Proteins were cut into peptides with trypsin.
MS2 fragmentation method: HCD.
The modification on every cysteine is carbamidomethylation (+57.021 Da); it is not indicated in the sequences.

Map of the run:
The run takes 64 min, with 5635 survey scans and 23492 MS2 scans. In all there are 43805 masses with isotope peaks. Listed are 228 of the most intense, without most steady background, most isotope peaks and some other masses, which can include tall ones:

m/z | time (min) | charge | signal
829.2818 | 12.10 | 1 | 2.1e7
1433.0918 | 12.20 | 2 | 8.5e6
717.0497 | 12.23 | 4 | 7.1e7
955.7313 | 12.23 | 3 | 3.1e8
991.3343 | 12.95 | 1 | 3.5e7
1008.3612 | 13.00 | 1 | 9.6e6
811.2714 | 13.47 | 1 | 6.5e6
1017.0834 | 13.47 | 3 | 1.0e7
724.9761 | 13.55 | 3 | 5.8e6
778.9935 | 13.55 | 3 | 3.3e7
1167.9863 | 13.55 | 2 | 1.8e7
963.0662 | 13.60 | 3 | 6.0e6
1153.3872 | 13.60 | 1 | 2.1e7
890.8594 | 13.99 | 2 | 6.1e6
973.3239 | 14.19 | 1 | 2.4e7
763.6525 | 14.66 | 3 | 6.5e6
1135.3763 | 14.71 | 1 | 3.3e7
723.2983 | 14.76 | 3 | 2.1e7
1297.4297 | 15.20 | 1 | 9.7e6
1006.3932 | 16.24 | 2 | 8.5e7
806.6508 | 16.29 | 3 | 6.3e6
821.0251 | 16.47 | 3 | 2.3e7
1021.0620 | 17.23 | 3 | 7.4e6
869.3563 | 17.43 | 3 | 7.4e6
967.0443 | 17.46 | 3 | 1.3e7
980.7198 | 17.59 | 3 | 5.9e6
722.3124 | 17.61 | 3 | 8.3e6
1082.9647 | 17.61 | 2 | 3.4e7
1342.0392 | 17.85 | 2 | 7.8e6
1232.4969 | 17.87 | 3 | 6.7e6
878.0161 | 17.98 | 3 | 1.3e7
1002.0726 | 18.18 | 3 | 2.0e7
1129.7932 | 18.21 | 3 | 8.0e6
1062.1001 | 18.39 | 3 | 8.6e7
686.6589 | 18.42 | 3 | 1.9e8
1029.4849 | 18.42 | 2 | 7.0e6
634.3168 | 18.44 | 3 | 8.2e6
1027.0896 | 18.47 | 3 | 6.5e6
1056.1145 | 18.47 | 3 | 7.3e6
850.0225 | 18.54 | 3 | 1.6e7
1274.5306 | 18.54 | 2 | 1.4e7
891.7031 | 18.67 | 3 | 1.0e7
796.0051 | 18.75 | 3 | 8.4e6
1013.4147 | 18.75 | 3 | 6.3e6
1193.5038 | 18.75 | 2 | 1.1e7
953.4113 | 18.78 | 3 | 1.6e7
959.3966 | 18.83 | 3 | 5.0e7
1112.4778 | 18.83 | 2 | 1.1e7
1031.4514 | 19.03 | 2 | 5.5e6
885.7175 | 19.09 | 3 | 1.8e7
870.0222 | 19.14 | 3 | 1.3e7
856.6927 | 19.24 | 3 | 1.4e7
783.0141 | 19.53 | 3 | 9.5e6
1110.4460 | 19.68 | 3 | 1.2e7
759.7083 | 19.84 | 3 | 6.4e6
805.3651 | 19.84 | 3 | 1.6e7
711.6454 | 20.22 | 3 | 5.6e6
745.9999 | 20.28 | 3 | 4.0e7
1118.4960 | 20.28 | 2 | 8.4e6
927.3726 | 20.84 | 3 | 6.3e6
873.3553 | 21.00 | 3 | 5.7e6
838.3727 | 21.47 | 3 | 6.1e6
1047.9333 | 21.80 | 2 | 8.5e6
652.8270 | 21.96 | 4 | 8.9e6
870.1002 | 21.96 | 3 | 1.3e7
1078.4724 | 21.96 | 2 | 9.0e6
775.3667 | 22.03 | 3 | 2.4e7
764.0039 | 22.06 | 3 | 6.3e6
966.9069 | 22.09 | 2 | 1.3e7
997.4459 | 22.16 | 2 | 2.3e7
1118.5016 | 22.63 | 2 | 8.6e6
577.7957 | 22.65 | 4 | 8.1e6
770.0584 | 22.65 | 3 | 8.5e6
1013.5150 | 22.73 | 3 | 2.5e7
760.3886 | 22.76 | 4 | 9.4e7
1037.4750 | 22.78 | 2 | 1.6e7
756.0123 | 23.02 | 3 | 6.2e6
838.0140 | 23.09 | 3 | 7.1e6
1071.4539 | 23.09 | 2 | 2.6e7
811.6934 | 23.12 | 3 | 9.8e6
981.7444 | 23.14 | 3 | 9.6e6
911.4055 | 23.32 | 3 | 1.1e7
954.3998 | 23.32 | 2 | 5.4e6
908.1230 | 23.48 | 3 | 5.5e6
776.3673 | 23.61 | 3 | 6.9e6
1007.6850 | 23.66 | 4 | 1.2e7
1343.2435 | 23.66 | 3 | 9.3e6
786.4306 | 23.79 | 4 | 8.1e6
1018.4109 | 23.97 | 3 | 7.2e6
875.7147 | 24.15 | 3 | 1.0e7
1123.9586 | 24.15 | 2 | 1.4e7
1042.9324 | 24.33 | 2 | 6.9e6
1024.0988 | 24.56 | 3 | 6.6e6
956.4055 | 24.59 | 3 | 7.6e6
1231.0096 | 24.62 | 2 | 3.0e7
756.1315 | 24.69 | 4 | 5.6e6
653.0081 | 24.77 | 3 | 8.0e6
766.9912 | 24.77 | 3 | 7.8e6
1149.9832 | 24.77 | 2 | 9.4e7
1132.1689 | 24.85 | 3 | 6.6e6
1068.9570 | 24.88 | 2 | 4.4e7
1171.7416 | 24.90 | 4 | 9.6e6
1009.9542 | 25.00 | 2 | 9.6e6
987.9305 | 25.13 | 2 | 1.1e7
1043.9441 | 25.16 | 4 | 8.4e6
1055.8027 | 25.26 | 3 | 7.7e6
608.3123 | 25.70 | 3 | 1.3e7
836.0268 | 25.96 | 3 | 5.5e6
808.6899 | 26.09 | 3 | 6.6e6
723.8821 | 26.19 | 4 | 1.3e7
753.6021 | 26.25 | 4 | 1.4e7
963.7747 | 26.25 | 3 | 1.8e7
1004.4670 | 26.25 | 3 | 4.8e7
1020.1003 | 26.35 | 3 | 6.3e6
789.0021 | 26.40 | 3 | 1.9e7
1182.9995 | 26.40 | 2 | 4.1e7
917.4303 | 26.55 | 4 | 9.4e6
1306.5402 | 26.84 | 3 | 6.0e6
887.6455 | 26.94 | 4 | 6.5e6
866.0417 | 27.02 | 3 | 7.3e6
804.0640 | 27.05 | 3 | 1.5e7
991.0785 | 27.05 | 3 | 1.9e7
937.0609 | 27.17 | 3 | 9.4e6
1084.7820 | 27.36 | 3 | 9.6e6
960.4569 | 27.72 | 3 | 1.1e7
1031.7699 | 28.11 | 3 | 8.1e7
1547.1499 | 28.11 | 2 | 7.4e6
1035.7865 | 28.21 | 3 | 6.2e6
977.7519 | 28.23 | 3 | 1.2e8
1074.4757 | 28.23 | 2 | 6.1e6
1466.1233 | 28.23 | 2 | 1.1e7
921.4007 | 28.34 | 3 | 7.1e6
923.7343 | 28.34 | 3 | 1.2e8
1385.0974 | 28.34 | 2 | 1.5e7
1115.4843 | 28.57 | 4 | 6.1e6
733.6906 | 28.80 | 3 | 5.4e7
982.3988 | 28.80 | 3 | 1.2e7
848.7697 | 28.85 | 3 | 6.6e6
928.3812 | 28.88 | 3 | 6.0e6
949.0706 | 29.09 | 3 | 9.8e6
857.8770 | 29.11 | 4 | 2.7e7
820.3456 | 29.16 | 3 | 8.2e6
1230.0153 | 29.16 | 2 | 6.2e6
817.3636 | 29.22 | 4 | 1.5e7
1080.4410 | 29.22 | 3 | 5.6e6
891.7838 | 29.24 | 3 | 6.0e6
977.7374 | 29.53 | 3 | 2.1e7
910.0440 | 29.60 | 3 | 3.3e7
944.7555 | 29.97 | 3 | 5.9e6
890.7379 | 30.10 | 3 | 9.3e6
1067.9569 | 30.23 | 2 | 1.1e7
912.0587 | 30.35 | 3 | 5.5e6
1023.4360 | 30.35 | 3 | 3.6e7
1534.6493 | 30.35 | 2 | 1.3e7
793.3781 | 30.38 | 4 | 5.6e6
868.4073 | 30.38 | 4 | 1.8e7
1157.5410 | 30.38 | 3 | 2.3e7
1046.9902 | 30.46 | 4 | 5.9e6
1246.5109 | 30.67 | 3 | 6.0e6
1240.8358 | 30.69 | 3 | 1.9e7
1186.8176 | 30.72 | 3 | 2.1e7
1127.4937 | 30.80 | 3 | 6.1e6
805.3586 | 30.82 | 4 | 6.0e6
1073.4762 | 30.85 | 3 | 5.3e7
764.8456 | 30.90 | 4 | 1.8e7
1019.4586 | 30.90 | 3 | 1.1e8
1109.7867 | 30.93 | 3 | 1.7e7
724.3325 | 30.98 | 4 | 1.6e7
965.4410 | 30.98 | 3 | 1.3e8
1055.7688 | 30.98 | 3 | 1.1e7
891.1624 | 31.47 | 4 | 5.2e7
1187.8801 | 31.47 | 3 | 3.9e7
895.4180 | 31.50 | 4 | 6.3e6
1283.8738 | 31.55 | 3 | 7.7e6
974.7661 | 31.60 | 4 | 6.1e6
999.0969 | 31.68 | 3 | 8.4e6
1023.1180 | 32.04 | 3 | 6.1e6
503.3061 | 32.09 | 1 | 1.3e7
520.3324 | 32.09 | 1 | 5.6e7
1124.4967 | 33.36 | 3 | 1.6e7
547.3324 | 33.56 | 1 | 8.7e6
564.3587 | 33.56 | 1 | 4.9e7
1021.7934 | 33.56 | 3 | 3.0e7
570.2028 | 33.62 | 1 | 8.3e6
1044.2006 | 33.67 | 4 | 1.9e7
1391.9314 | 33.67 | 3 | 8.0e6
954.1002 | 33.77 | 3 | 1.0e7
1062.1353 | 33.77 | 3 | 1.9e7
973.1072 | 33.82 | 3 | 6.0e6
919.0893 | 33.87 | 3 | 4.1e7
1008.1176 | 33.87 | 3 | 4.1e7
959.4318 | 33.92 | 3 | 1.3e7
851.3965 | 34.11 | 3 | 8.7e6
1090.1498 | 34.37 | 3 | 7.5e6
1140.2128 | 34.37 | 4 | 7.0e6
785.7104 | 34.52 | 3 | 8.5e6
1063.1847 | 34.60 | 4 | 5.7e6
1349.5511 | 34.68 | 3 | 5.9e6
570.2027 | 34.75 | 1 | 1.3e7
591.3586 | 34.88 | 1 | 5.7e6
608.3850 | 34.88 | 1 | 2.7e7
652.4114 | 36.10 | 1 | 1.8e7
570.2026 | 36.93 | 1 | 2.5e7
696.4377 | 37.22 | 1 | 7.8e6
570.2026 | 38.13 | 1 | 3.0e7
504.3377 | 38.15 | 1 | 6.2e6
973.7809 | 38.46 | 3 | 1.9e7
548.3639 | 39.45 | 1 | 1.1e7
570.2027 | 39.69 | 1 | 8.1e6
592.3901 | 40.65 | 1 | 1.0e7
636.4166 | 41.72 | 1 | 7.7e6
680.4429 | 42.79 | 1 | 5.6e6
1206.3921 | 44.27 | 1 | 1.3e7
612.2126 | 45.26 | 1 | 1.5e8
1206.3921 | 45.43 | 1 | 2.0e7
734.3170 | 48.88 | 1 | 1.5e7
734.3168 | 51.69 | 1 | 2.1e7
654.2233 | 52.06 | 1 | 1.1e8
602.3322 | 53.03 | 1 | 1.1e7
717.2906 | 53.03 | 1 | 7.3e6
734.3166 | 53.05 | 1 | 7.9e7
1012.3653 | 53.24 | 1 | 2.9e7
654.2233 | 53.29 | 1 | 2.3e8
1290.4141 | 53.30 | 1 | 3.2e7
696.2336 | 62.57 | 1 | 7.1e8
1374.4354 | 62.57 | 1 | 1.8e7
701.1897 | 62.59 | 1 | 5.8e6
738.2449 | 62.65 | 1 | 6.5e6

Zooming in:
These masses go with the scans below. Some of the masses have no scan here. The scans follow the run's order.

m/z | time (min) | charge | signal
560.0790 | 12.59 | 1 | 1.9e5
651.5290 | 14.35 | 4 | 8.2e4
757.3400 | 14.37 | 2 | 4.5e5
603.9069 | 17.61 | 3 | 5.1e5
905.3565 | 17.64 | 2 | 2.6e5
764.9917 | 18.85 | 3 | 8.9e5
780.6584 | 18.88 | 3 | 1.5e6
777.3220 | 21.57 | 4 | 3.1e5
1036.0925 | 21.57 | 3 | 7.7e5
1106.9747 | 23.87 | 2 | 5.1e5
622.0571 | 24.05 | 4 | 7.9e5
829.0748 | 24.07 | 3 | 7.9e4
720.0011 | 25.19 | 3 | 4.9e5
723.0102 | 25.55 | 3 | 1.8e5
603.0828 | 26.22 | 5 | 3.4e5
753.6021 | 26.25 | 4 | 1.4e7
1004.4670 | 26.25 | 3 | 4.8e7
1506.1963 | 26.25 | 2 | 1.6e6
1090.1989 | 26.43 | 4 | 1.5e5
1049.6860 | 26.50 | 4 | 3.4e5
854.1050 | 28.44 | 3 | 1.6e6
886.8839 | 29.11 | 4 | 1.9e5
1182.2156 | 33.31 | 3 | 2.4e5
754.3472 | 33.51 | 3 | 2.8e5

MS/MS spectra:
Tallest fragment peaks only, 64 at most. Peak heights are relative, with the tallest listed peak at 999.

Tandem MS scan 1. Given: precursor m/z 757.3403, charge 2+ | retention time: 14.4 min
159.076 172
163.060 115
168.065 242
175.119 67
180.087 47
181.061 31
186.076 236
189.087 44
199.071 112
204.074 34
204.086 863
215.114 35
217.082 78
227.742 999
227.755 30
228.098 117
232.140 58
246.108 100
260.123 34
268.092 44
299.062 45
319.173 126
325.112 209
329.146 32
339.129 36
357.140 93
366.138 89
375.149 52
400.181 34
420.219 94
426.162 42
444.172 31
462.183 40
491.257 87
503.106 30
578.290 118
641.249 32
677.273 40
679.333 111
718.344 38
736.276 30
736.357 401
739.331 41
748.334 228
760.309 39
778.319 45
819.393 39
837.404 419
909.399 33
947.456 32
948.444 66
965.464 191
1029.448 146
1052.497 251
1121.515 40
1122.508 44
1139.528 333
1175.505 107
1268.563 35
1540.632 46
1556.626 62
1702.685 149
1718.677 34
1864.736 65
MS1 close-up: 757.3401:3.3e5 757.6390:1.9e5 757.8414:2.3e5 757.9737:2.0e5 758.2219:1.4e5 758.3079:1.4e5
Peak annotations: 175.119: y1+ +R, 232.140: y2+ +G, 319.173: y3+ +S, 420.219: y4+ +T, 491.257: y5+ +A, 578.290: y6+ +S, 679.333: y7+ +T, 736.357: y8+ +G, 837.404: y9+ +T, 965.464: y10+ +Q, 1052.497: y11+ +S, 1139.528: y12+ +S, 1268.563: y13+ +E, 159.076: b2+ +TG, 246.108: b3+ +S, 375.149: b4+ +E, 462.183: b5+ +S, 677.273: b7+ +SQ, 778.319: b8+ +T, 215.114: y2-NH3+, 718.344: y8-H2O+, 819.393: y9-H2O+, 947.456: y10-H2O+, 948.444: y10-NH3+, 1121.515: y12-H2O+, 1122.508: y12-NH3+, 228.098: b3-H2O+, 357.140: b4-H2O+, 444.172: b5-H2O+, 760.309: b8-H2O+, 748.334: precursor-H2O++, 189.087: int. TS, 199.071: int. SE-H2O, 217.082: int. SE, 260.123: int. TGT
ID: TGSESSQTGTSATSGR (99%)

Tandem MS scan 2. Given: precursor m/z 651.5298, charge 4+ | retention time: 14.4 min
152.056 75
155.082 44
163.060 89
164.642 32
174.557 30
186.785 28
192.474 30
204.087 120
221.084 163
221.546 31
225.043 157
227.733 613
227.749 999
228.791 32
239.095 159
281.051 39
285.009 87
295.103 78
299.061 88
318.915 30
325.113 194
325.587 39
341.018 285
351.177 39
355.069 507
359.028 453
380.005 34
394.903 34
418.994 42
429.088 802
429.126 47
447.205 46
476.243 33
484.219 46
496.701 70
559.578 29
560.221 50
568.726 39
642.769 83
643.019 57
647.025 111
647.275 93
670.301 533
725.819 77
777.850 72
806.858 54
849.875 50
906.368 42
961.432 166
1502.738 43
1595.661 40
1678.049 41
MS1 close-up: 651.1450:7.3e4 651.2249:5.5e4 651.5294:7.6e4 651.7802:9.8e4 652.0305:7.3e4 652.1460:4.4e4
Peak annotations: 961.432: y10+, 670.301: y14++, 447.205: y14+++, 777.850: y16++ +SQ, 849.875: y18++ +SG, 155.082: b2+ +PG, 725.819: y15-NH3++, 647.025: precursor-H2O++++, 647.275: precursor-NH3++++
ID: PGSGSSSGSSNSGSQPGSHPGSQSGSGER (60%)

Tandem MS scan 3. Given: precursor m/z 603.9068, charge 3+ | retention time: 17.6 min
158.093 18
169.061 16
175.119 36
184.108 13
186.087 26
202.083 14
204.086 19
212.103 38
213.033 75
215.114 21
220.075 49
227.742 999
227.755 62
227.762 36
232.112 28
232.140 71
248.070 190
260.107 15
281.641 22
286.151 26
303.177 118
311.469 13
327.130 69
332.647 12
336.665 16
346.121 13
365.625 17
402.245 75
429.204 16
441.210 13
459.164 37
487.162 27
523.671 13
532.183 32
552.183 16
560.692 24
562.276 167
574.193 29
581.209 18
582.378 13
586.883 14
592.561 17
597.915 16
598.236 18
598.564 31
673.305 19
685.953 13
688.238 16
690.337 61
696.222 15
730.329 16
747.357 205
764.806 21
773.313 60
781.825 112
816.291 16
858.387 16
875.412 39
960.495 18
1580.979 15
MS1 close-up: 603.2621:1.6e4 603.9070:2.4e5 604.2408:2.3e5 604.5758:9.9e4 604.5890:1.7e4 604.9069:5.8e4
Peak annotations: 175.119: y1+ +R, 232.140: y2+ +G, 303.177: y3+ +A, 402.245: y4+ +V, 562.276: y5+ +C, 281.641: y5++, 690.337: y6+ +Q, 747.357: y7+ +G, 875.412: y8+ +Q, 781.825: y14++, 248.070: b2+ +SC, 459.164: b4+ +PN, 574.193: b5+ +D, 158.093: y1-NH3+, 215.114: y2-NH3+, 286.151: y3-NH3+, 673.305: y6-NH3+, 730.329: y7-NH3+, 858.387: y8-NH3+, 773.313: y14-NH3++, 220.075: a2+, 598.236: precursor-NH3+++, 184.108: int. PN-CO, 186.087: int. QG, 202.083: int. SN, 212.103: int. PN, 232.112: int. CV-CO, 260.107: int. CV, 327.130: int. PND, 487.162: int. CPND, 688.238: int. PNDCSN
ID: SCPNDCSNQGQCVAGR (99%)

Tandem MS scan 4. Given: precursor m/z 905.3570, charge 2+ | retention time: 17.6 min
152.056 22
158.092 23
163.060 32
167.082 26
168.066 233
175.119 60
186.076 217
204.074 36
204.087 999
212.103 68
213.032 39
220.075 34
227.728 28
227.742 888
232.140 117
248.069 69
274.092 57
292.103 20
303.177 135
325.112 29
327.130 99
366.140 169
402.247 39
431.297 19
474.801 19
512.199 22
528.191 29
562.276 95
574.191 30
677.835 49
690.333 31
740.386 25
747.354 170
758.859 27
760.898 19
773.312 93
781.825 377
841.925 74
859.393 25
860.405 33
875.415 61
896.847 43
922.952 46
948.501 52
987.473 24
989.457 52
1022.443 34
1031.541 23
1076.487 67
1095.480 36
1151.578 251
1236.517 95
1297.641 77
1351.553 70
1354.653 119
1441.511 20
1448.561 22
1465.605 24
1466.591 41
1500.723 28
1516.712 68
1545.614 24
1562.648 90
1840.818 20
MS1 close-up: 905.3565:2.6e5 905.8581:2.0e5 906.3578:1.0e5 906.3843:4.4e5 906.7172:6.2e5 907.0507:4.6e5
Same neutral mass as scan 3, in a different charge state and at about the same time. The peaks in common include that scan's y2+, y3+, y4+, y5+, y6+, y7+, y8+ and y14++.
Peak annotations: 175.119: y1+ +R, 232.140: y2+ +G, 303.177: y3+ +A, 402.247: y4+ +V, 562.276: y5+ +C, 690.333: y6+ +Q, 747.354: y7+ +G, 875.415: y8+ +Q, 989.457: y9+ +N, 1076.487: y10+ +S, 1236.517: y11+ +C, 1351.553: y12+ +D, 1465.605: y13+ +N, 1562.648: y14+ +P, 781.825: y14++, 248.069: b2+ +SC, 574.191: b5+ +PND, 158.092: y1-NH3+, 1448.561: y13-NH3+, 1545.614: y14-NH3+, 773.312: y14-NH3++, 220.075: a2+, 896.847: precursor-NH3++, 327.130: int. PND
ID: SCPNDCSNQGQCVAGR (99%)

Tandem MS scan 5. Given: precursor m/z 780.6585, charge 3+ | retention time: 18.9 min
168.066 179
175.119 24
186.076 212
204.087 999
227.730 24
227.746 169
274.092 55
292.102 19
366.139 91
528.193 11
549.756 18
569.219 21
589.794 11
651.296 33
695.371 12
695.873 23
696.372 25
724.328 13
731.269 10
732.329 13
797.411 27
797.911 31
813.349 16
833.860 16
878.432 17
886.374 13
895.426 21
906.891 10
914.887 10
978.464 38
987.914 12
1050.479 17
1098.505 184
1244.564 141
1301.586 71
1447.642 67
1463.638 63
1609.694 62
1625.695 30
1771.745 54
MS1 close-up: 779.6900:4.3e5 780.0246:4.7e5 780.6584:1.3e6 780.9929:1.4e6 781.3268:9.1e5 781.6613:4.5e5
Peak annotations: no assignments
ID: unknown

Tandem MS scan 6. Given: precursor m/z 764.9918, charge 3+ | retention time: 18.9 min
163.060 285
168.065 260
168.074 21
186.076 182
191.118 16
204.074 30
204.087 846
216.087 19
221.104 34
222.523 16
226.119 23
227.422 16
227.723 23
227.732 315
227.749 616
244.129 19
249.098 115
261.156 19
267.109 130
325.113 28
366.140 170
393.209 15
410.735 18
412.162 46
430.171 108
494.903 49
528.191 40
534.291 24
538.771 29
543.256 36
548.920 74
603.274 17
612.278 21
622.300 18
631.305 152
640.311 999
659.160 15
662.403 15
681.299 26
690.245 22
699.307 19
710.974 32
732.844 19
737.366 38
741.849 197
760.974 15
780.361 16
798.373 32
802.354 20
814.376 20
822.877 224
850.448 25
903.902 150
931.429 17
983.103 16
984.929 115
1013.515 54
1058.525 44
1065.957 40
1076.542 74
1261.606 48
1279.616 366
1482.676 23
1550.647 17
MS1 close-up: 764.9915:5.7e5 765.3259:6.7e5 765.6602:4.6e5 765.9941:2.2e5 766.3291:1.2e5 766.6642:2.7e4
Peak annotations: 261.156: y2+ +NK, 534.291: y5+ +SSV, 267.109: b2+ +EH, 430.171: b3+ +Y, 543.256: b4+ +L, 244.129: y2-NH3+, 249.098: b2-H2O+, 412.162: b3-H2O+, 612.278: b5-H2O+, 699.307: b6-H2O+, 798.373: b7-H2O+, 168.065: ox HexNAc-2H2O, 186.076: ox HexNAc-H2O, 204.087: ox HexNAc, 366.140: ox HexHexNAc, 494.903: Y2+++, 528.191: ox Hex2HexNAc, 538.771: Y0++, 548.920: Y3+++, 640.311: Y1++, 741.849: Y2++, 822.877: Y3++, 903.902: Y4++, 984.929: Y5++, 1076.542: Y0+, 1279.616: Y1+
ID: EHYLSSVN[+1216.4229]K (90%)

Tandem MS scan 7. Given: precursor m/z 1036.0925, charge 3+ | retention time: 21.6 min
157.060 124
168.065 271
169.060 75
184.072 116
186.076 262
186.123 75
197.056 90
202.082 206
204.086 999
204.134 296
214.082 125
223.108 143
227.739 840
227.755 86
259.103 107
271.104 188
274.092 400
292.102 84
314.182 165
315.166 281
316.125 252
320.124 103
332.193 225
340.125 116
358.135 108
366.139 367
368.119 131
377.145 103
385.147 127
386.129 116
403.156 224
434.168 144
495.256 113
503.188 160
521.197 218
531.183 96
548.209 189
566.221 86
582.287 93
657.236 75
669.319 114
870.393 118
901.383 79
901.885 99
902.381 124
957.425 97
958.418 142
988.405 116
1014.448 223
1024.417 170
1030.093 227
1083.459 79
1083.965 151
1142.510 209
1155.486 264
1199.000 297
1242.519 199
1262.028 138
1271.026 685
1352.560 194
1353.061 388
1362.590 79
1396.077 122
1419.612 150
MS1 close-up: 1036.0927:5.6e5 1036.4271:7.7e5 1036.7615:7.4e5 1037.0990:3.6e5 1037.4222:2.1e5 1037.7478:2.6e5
Peak annotations: 204.134: y2+ +GK, 332.193: y3+ +Q, 495.256: y4+ +Y, 582.287: y5+ +S, 669.319: y6+ +S, 870.393: y9+ +GGS, 957.425: y10+ +S, 1014.448: y11+ +G, 1142.510: y13+ +GA, 1362.590: y15+ +GY, 1419.612: y16+ +G, 901.383: y20++, 958.418: y21++ +N, 1083.459: y23++ +SY, 1155.486: y25++ +GS, 1199.000: y26++ +S, 1242.519: y27++ +S, 1271.026: y28++ +G, 1352.560: y29++ +Y, 1396.077: y30++ +S, 202.082: b3+ +SGG, 316.125: b4+ +N, 403.156: b5+ +S, 566.221: b6+ +Y, 186.123: y2-H2O+, 314.182: y3-H2O+, 315.166: y3-NH3+, 1262.028: y28-H2O++, 184.072: b3-H2O+, 385.147: b5-H2O+, 386.129: b5-NH3+, 548.209: b6-H2O+, 1030.093: precursor-H2O+++, 259.103: int. GNS, 901.885: y20++ M+1, 902.381: y20++ M+2, 1083.965: y23++ M+1, 1353.061: y29++ M+1
ID: SGGNSYGSSGSSYNTGSHGGYGAGSGGSSSYQGK (99%)

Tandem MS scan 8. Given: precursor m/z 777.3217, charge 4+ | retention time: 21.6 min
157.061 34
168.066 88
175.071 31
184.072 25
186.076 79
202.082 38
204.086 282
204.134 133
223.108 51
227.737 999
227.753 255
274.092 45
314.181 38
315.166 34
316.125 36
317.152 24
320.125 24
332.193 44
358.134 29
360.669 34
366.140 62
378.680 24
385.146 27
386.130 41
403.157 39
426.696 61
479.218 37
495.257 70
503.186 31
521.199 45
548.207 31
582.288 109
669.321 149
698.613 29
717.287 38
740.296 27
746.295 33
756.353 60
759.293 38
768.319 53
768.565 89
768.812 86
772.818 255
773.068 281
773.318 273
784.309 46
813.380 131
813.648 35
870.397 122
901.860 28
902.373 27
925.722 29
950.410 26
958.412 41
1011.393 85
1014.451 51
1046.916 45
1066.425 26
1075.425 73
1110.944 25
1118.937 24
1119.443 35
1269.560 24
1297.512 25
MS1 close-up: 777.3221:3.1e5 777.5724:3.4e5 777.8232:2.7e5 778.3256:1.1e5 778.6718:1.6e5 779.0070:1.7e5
Same neutral mass as scan 7, at another charge and at about the same time. Shared peaks include scan 7's y2+, y3+, y4+, y5+, y6+, y9+, y11+ and y21++.
Peak annotations: 204.134: y2+ +GK, 332.193: y3+ +Q, 495.257: y4+ +Y, 582.288: y5+ +S, 669.321: y6+ +S, 756.353: y7+ +S, 378.680: y7++, 813.380: y8+ +G, 870.397: y9+ +G, 479.218: y10++ +S, 1014.451: y11+ +G, 958.412: y21++, 202.082: b3+ +SGG, 316.125: b4+ +N, 403.157: b5+ +S, 1011.393: b22++, 1046.916: b23++ +A, 1075.425: b24++ +G, 1118.937: b25++ +S, 314.181: y3-H2O+, 315.166: y3-NH3+, 426.696: y9-H2O++, 184.072: b3-H2O+, 385.146: b5-H2O+, 386.130: b5-NH3+, 548.207: b6-H2O+, 1066.425: b24-H2O++, 1297.512: b30-H2O++, 772.818: precursor-H2O++++, 773.068: precursor-NH3++++, 157.061: int. SS-H2O, 175.071: int. SS, 773.318: precursor-NH3++++ M+1, 1119.443: b25++ M+1
ID: SGGNSYGSSGSSYNTGSHGGYGAGSGGSSSYQGK (90%)

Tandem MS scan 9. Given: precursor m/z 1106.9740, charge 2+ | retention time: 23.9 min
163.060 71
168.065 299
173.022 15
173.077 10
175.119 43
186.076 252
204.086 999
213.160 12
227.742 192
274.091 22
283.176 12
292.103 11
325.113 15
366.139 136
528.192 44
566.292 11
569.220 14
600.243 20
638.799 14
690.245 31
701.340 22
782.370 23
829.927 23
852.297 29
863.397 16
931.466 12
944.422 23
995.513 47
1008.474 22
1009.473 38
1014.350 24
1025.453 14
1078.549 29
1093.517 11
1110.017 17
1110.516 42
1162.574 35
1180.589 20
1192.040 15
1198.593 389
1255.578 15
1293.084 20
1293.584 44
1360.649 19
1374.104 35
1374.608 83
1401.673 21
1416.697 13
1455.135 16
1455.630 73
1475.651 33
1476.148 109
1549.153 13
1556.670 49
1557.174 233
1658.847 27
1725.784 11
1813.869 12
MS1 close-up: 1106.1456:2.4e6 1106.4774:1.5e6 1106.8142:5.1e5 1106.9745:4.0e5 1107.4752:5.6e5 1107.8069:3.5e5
Peak annotations: 175.119: y1+ +R, 566.292: y4+ +YID, 168.065: ox HexNAc-2H2O, 186.076: ox HexNAc-H2O, 204.086: ox HexNAc, 366.139: ox HexHexNAc, 528.192: ox Hex2HexNAc, 701.340: Y2++, 782.370: Y3++, 863.397: Y4++, 944.422: Y5++, 995.513: Y0+, 1198.593: Y1+, 1401.673: Y2+, 1725.784: Y4+
ID: NTTLYIDR, glycosylated (about 1216 Da of glycan, composition uncertain), taking the precursor as the M+1 isotope peak (90%)

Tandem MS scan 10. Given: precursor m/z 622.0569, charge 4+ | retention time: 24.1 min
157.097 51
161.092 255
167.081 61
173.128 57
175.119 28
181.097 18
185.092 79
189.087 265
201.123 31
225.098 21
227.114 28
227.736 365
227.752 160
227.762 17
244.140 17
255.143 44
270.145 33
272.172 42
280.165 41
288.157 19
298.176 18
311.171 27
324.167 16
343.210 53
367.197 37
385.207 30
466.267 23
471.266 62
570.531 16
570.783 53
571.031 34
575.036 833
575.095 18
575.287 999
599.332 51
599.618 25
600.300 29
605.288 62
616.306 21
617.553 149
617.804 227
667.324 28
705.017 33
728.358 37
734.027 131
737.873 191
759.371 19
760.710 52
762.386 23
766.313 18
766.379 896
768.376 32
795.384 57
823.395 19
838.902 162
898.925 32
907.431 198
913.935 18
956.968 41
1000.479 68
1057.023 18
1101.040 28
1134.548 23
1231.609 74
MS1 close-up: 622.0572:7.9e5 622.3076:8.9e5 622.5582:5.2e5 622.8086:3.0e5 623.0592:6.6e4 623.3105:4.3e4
Peak annotations: 175.119: y1+ +R, 272.172: y2+ +P, 343.210: y3+ +A, 471.266: y4+ +Q, 599.332: y5+ +Q, 762.386: y6+ +Y, 1134.548: y10+, 1231.609: y11+ +P, 616.306: y11++, 737.873: y13++ +SR, 795.384: y14++ +D, 838.902: y15++ +S, 907.431: y16++ +H, 605.288: y16+++, 956.968: y17++ +V, 1000.479: y18++ +S, 667.324: y18+++, 1057.023: y19++ +L, 705.017: y19+++, 734.027: y20+++ +S, 766.379: y21+++ +P, 575.036: y21++++, 600.300: y22++++ +T, 189.087: b2+ +ST, 768.376: b15++, 255.143: y2-NH3+, 898.925: y16-NH3++, 759.371: b15-H2O++, 161.092: a2+, 617.553: precursor-H2O++++, 617.804: precursor-NH3++++, 157.097: int. PS-CO, 167.081: int. PS-H2O, 173.128: int. SL-CO, 185.092: int. PS, 201.123: int. SL, 225.098: int. HS, 244.140: int. SR, 270.145: int. SLS-H2O, 280.165: int. PSL-H2O, 288.157: int. SLS, 298.176: int. PSL, 324.167: int. SVH, 385.207: int. PSLS, 575.287: y21++++ M+1
ID: STPSLSVHSDSRPPSSTYQQAPR (99%)

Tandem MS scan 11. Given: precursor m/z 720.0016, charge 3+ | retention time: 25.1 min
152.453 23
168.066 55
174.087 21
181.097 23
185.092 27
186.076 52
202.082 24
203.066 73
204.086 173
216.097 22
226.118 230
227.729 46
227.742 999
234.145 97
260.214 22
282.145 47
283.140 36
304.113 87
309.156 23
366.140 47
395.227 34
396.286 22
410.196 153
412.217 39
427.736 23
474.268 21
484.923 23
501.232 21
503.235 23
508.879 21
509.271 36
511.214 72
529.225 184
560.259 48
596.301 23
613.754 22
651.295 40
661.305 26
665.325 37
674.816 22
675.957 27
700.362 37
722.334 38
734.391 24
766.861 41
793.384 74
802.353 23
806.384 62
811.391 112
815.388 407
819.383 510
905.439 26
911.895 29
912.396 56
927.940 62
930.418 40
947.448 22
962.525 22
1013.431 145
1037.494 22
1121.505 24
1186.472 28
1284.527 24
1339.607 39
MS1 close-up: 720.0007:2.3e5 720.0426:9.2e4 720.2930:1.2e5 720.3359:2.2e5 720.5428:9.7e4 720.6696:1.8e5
Peak annotations: 234.145: y2+ +SK, 651.295: y6+, 722.334: y7+ +A, 819.383: y8+ +P, 410.196: y8++, 947.448: y9+ +Q, 1121.505: y11+ +SS, 674.816: y13++ +LN, 766.861: y15++ +PS, 815.388: y16++ +P, 927.940: y18++ +PQ, 203.066: b2+ +SD, 304.113: b3+ +T, 529.225: b5+ +PQ, 1037.494: b10+, 1339.607: b13+ +SSQ, 802.353: y8-NH3+, 930.418: y9-NH3+, 806.384: y16-H2O++, 511.214: b5-H2O+, 905.439: b9-H2O+, 501.232: a5+, 174.087: int. NS-CO, 185.092: int. PS, 202.082: int. NS, 216.097: int. SQ, 226.118: int. PQ, 282.145: int. PPS, 283.140: int. PAN, 395.227: int. PPSL, 412.217: int. PSLN, 509.271: int. PPSLN, 596.301: int. PPSLNS
ID: SDTPQPPSLNSSQPANSTDSK (99%)

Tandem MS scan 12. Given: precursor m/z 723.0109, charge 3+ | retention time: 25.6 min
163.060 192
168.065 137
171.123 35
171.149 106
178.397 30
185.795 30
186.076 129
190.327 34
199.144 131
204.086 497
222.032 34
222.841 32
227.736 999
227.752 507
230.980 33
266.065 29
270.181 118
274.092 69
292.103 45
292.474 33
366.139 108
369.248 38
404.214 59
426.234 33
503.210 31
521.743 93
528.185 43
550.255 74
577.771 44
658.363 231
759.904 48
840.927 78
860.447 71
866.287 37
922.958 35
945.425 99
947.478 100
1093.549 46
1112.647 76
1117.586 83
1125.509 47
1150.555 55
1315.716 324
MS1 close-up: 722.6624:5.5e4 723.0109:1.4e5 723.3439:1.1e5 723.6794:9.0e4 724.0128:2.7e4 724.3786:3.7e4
Peak annotations: 199.144: b2+ +VV, 270.181: b3+ +A, 369.248: b4+ +V, 171.149: a2+, 168.065: ox HexNAc-2H2O, 186.076: ox HexNAc-H2O, 204.086: ox HexNAc, 366.139: ox HexHexNAc, 528.185: ox Hex2HexNAc, 658.363: Y1++, 759.904: Y2++, 840.927: Y3++, 1112.647: Y0+, 1315.716: Y1+
ID: VVAVSPANISR, glycosylated (about 1054 Da of glycan, composition uncertain) (90%)

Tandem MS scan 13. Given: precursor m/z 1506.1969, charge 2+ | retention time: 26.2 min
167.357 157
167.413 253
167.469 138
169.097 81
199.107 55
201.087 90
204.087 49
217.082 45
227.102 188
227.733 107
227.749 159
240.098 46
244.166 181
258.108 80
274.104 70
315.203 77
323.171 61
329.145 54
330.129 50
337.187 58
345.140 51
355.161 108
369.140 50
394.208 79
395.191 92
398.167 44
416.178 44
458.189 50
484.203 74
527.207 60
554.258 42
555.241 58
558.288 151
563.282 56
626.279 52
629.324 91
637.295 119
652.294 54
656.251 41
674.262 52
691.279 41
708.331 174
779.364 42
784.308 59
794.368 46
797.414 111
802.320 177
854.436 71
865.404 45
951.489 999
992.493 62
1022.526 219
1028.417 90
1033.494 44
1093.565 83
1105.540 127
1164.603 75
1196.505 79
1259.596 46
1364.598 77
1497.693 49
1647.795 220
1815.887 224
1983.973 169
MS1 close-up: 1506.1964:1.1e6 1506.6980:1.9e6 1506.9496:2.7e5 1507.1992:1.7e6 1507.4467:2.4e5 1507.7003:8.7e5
Peak annotations: 244.166: y2+ +PK, 315.203: y3+ +A, 558.288: y6+ +GGE, 629.324: y7+ +A, 797.414: y9+ +PA, 854.436: y10+ +G, 951.489: y11+ +P, 1022.526: y12+ +A, 1093.565: y13+ +A, 1164.603: y14+ +A, 1647.795: y18+, 1815.887: y20+ +PA, 1983.973: y22+ +PA, 992.493: y22++, 1105.540: y24++ +PE, 217.082: b2+ +SE, 274.104: b3+ +G, 345.140: b4+ +A, 416.178: b5+ +A, 674.262: b7+ +EE, 802.320: b8+ +Q, 1028.417: b10+ +PE, 1196.505: b12+ +PA, 1364.598: b14+ +PA, 398.167: b5-H2O+, 527.207: b6-H2O+, 656.251: b7-H2O+, 784.308: b8-H2O+, 1497.693: precursor-NH3++, 169.097: int. PA, 199.107: int. PE-CO, 201.087: int. AE, 227.102: int. PE, 240.098: int. EQ-H2O, 258.108: int. EQ, 323.171: int. APGP, 329.145: int. QEA, 330.129: int. AEE, 337.187: int. PAPA, 355.161: int. EQP, 394.208: int. PGPAA, 395.191: int. PEPA, 458.189: int. AEEQ, 484.203: int. EEQP, 555.241: int. PEQEA, 563.282: int. PEPAPA, 626.279: int. PEQEAA, 652.294: int. PAPEQE
ID: SEGAAEEQPEPAPAPEQEAAAPGPAAGGEAPK (99%)

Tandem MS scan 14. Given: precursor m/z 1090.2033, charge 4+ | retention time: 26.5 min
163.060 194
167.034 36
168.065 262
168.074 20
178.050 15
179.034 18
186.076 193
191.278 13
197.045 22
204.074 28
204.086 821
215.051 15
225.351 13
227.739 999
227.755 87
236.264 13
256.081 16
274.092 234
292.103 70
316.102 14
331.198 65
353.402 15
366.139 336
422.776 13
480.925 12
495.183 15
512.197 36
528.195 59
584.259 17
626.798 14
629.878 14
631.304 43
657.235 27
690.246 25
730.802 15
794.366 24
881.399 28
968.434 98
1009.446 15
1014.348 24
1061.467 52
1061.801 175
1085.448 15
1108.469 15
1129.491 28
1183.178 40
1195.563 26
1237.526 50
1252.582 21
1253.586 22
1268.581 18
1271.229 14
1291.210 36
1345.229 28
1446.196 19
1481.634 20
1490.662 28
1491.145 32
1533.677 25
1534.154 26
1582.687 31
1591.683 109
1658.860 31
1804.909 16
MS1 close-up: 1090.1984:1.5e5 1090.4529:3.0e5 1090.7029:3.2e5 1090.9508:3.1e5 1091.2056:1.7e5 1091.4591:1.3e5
Peak annotations: 331.198: y3+ +PSK, 631.304: y6+ +AND, 794.366: y7+ +Y, 881.399: y8+ +S, 968.434: y9+ +S, 1195.563: y12+ +GGI, 1252.582: y13+ +G, 626.798: y13++, 168.065: ox HexNAc-2H2O, 186.076: ox HexNAc-H2O, 204.086: ox HexNAc, 366.139: ox HexHexNAc, 528.195: ox Hex2HexNAc, 1061.467: Y1+++, 1183.178: Y3+++, 1291.210: Y5+++, 1591.683: Y1++, 1061.801: Y1+++ M+1, 1253.586: y13+ M+1
ID: ENDTGIVGQHSSCDVQGGGISSYANDPSK with an N-glycan of about 1378 Da, composition not settled (90%)

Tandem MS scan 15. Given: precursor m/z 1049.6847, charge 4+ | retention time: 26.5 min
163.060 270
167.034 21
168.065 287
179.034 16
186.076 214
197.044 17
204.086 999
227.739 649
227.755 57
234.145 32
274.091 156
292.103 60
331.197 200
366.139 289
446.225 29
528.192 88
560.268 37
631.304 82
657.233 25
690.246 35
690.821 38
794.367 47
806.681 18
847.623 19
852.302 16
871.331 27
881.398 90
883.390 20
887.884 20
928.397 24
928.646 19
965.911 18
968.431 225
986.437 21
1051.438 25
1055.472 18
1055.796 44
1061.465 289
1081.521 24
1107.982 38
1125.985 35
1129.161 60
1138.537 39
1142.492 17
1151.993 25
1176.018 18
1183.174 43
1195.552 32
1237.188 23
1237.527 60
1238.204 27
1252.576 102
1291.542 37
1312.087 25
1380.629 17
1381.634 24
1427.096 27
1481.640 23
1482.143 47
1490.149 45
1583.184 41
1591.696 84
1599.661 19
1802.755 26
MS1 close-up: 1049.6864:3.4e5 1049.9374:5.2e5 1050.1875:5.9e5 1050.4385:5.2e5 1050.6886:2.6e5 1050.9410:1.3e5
Peak annotations: 234.145: y2+ +SK, 331.197: y3+ +P, 446.225: y4+ +D, 560.268: y5+ +N, 631.304: y6+ +A, 794.367: y7+ +Y, 881.398: y8+ +S, 968.431: y9+ +S, 1081.521: y10+ +I, 1138.537: y11+ +G, 1195.552: y12+ +G, 1252.576: y13+ +G, 1380.629: y14+ +Q, 690.821: y14++, 1125.985: y22++, 1599.661: b15+, 168.065: ox HexNAc-2H2O, 186.076: ox HexNAc-H2O, 204.086: ox HexNAc, 366.139: ox HexHexNAc, 528.192: ox Hex2HexNAc, 1061.465: Y1+++, 1129.161: Y2+++, 1183.174: Y3+++, 1237.188: Y4+++, 1490.149: Y0++, 1591.696: Y1++, 1237.527: Y4+++ M+1, 1381.634: y14+ M+1
ID: ENDTGIVGQHSSCDVQGGGISSYANDPSK plus an N-glycan near 1216 Da; its composition is open (90%)

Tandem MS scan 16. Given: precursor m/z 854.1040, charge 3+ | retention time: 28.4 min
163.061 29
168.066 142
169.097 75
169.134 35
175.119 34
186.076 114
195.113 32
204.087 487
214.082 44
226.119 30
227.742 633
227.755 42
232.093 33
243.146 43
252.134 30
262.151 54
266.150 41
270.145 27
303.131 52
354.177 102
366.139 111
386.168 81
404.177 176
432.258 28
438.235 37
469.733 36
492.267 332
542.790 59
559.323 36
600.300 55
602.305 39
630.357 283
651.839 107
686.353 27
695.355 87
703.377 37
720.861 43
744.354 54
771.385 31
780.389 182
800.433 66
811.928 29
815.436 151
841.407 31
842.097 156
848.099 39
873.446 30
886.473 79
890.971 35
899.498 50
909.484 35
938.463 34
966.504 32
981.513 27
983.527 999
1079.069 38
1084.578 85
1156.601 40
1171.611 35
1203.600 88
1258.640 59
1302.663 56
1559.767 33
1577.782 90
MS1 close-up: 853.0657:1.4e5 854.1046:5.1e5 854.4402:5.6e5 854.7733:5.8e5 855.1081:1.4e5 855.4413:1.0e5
Peak annotations: 175.119: y1+ +R, 262.151: y2+ +S, 432.258: y4+ +AV, 630.357: y6+ +PT, 815.436: y8+ +GQ, 886.473: y9+ +A, 983.527: y10+ +P, 492.267: y10++, 1084.578: y11+ +T, 542.790: y11++, 1171.611: y12+ +S, 1258.640: y13+ +S, 811.928: y17++, 1079.069: y23++, 232.093: b3+ +SSG, 303.131: b4+ +A, 404.177: b5+ +T, 600.300: b7+ +PV, 744.354: b9+ +SG, 841.407: b10+ +P, 938.463: b11+ +P, 1203.600: b14+ +PPA, 1302.663: b15+ +V, 1577.782: b18+ +SST, 966.504: y10-NH3+, 1156.601: y25-NH3++, 214.082: b3-H2O+, 386.168: b5-H2O+, 1559.767: b18-H2O+, 848.099: precursor-H2O+++, 169.097: int. PA, 195.113: int. PP, 226.119: int. QP, 252.134: int. GPP, 266.150: int. PPA, 270.145: int. ATP, 354.177: int. PAGQ, 438.235: int. PVSGP, 559.323: int. PPPPAV
ID: SSGATPVSGPPPPAVSSTPAGQPTAVSR (99%)

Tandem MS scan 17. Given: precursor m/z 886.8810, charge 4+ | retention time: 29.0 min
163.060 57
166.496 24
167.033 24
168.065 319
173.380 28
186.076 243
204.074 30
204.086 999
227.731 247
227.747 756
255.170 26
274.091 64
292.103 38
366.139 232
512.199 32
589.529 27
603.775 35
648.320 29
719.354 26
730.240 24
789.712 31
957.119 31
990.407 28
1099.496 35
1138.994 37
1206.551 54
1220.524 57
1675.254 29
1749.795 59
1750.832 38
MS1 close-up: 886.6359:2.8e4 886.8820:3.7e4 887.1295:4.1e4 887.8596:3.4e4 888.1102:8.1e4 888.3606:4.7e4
Peak annotations: 648.320: y6+, 719.354: y7+ +A, 1206.551: y12+, 603.775: y12++
ID: TNDSTEQNVSDGTPMPDSYPTTPSSTDAPTSESK (60%)

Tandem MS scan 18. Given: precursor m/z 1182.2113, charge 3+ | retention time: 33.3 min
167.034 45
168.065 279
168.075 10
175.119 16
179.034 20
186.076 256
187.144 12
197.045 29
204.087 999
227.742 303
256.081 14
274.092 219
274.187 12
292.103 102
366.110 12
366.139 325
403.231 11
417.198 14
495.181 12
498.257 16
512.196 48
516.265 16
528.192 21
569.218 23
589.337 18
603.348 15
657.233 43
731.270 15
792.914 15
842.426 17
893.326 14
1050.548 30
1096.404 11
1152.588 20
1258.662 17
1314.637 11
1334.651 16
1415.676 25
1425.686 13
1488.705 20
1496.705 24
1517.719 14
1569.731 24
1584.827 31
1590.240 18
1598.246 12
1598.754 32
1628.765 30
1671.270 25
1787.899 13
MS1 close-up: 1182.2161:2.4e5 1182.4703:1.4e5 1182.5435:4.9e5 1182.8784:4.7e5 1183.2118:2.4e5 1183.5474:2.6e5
Peak annotations: no assignments
ID: not identified

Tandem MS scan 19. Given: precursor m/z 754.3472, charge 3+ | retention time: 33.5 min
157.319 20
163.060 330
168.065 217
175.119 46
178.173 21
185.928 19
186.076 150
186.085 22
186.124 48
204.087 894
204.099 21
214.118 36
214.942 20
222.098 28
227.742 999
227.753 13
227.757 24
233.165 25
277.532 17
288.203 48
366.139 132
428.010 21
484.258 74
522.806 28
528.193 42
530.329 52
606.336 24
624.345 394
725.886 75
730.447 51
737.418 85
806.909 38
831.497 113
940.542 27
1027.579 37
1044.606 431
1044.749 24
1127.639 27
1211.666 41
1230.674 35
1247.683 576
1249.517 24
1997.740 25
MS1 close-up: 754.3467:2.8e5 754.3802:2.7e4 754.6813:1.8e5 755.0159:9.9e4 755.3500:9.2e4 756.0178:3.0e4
Peak annotations: 175.119: y1+ +R, 288.203: y2+ +L, 530.329: y4+ +LE, 730.447: y6+ +SI, 831.497: y7+ +T, 214.118: b2+ +NV, 186.124: a2+, 168.065: ox HexNAc-2H2O, 186.076: ox HexNAc-H2O, 204.087: ox HexNAc, 366.139: ox HexHexNAc, 484.258: Y2+++, 522.806: Y0++, 528.193: ox Hex2HexNAc, 624.345: Y1++, 725.886: Y2++, 806.909: Y3++, 1044.606: Y0+, 1247.683: Y1+
ID: N[+1216.4229]VTSILELR (90%)

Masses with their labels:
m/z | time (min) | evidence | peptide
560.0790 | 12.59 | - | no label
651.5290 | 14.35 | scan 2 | PGSGSSSGSSNSGSQPGSHPGSQSGSGER (uncertain)
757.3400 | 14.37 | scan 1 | TGSESSQTGTSATSGR
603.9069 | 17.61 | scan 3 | SCPNDCSNQGQCVAGR
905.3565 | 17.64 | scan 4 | SCPNDCSNQGQCVAGR
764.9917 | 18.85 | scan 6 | EHYLSSVN[+1216.4229]K
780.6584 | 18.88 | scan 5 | no label
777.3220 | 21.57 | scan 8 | SGGNSYGSSGSSYNTGSHGGYGAGSGGSSSYQGK
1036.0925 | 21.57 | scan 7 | SGGNSYGSSGSSYNTGSHGGYGAGSGGSSSYQGK
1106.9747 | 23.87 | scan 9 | NTTLYIDR, glycosylated (about 1216 Da of glycan, composition uncertain), taking the precursor as the M+1 isotope peak
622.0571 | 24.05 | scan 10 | STPSLSVHSDSRPPSSTYQQAPR
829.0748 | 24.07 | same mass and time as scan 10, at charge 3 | STPSLSVHSDSRPPSSTYQQAPR
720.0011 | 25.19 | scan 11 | SDTPQPPSLNSSQPANSTDSK
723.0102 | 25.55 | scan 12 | VVAVSPANISR carrying about 1054 Da of N-glycan of unsettled composition
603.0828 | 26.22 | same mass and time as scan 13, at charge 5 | SEGAAEEQPEPAPAPEQEAAAPGPAAGGEAPK
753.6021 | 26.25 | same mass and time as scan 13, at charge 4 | SEGAAEEQPEPAPAPEQEAAAPGPAAGGEAPK
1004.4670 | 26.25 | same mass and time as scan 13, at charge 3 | SEGAAEEQPEPAPAPEQEAAAPGPAAGGEAPK
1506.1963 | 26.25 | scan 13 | SEGAAEEQPEPAPAPEQEAAAPGPAAGGEAPK
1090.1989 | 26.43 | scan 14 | ENDTGIVGQHSSCDVQGGGISSYANDPSK plus an N-glycan near 1378 Da; its composition is open
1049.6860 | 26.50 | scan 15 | ENDTGIVGQHSSCDVQGGGISSYANDPSK with an N-glycan of about 1216 Da, composition not settled
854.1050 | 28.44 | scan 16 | SSGATPVSGPPPPAVSSTPAGQPTAVSR
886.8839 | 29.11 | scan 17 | TNDSTEQNVSDGTPMPDSYPTTPSSTDAPTSESK (uncertain)
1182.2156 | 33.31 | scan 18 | no label
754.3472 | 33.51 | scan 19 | N[+1216.4229]VTSILELR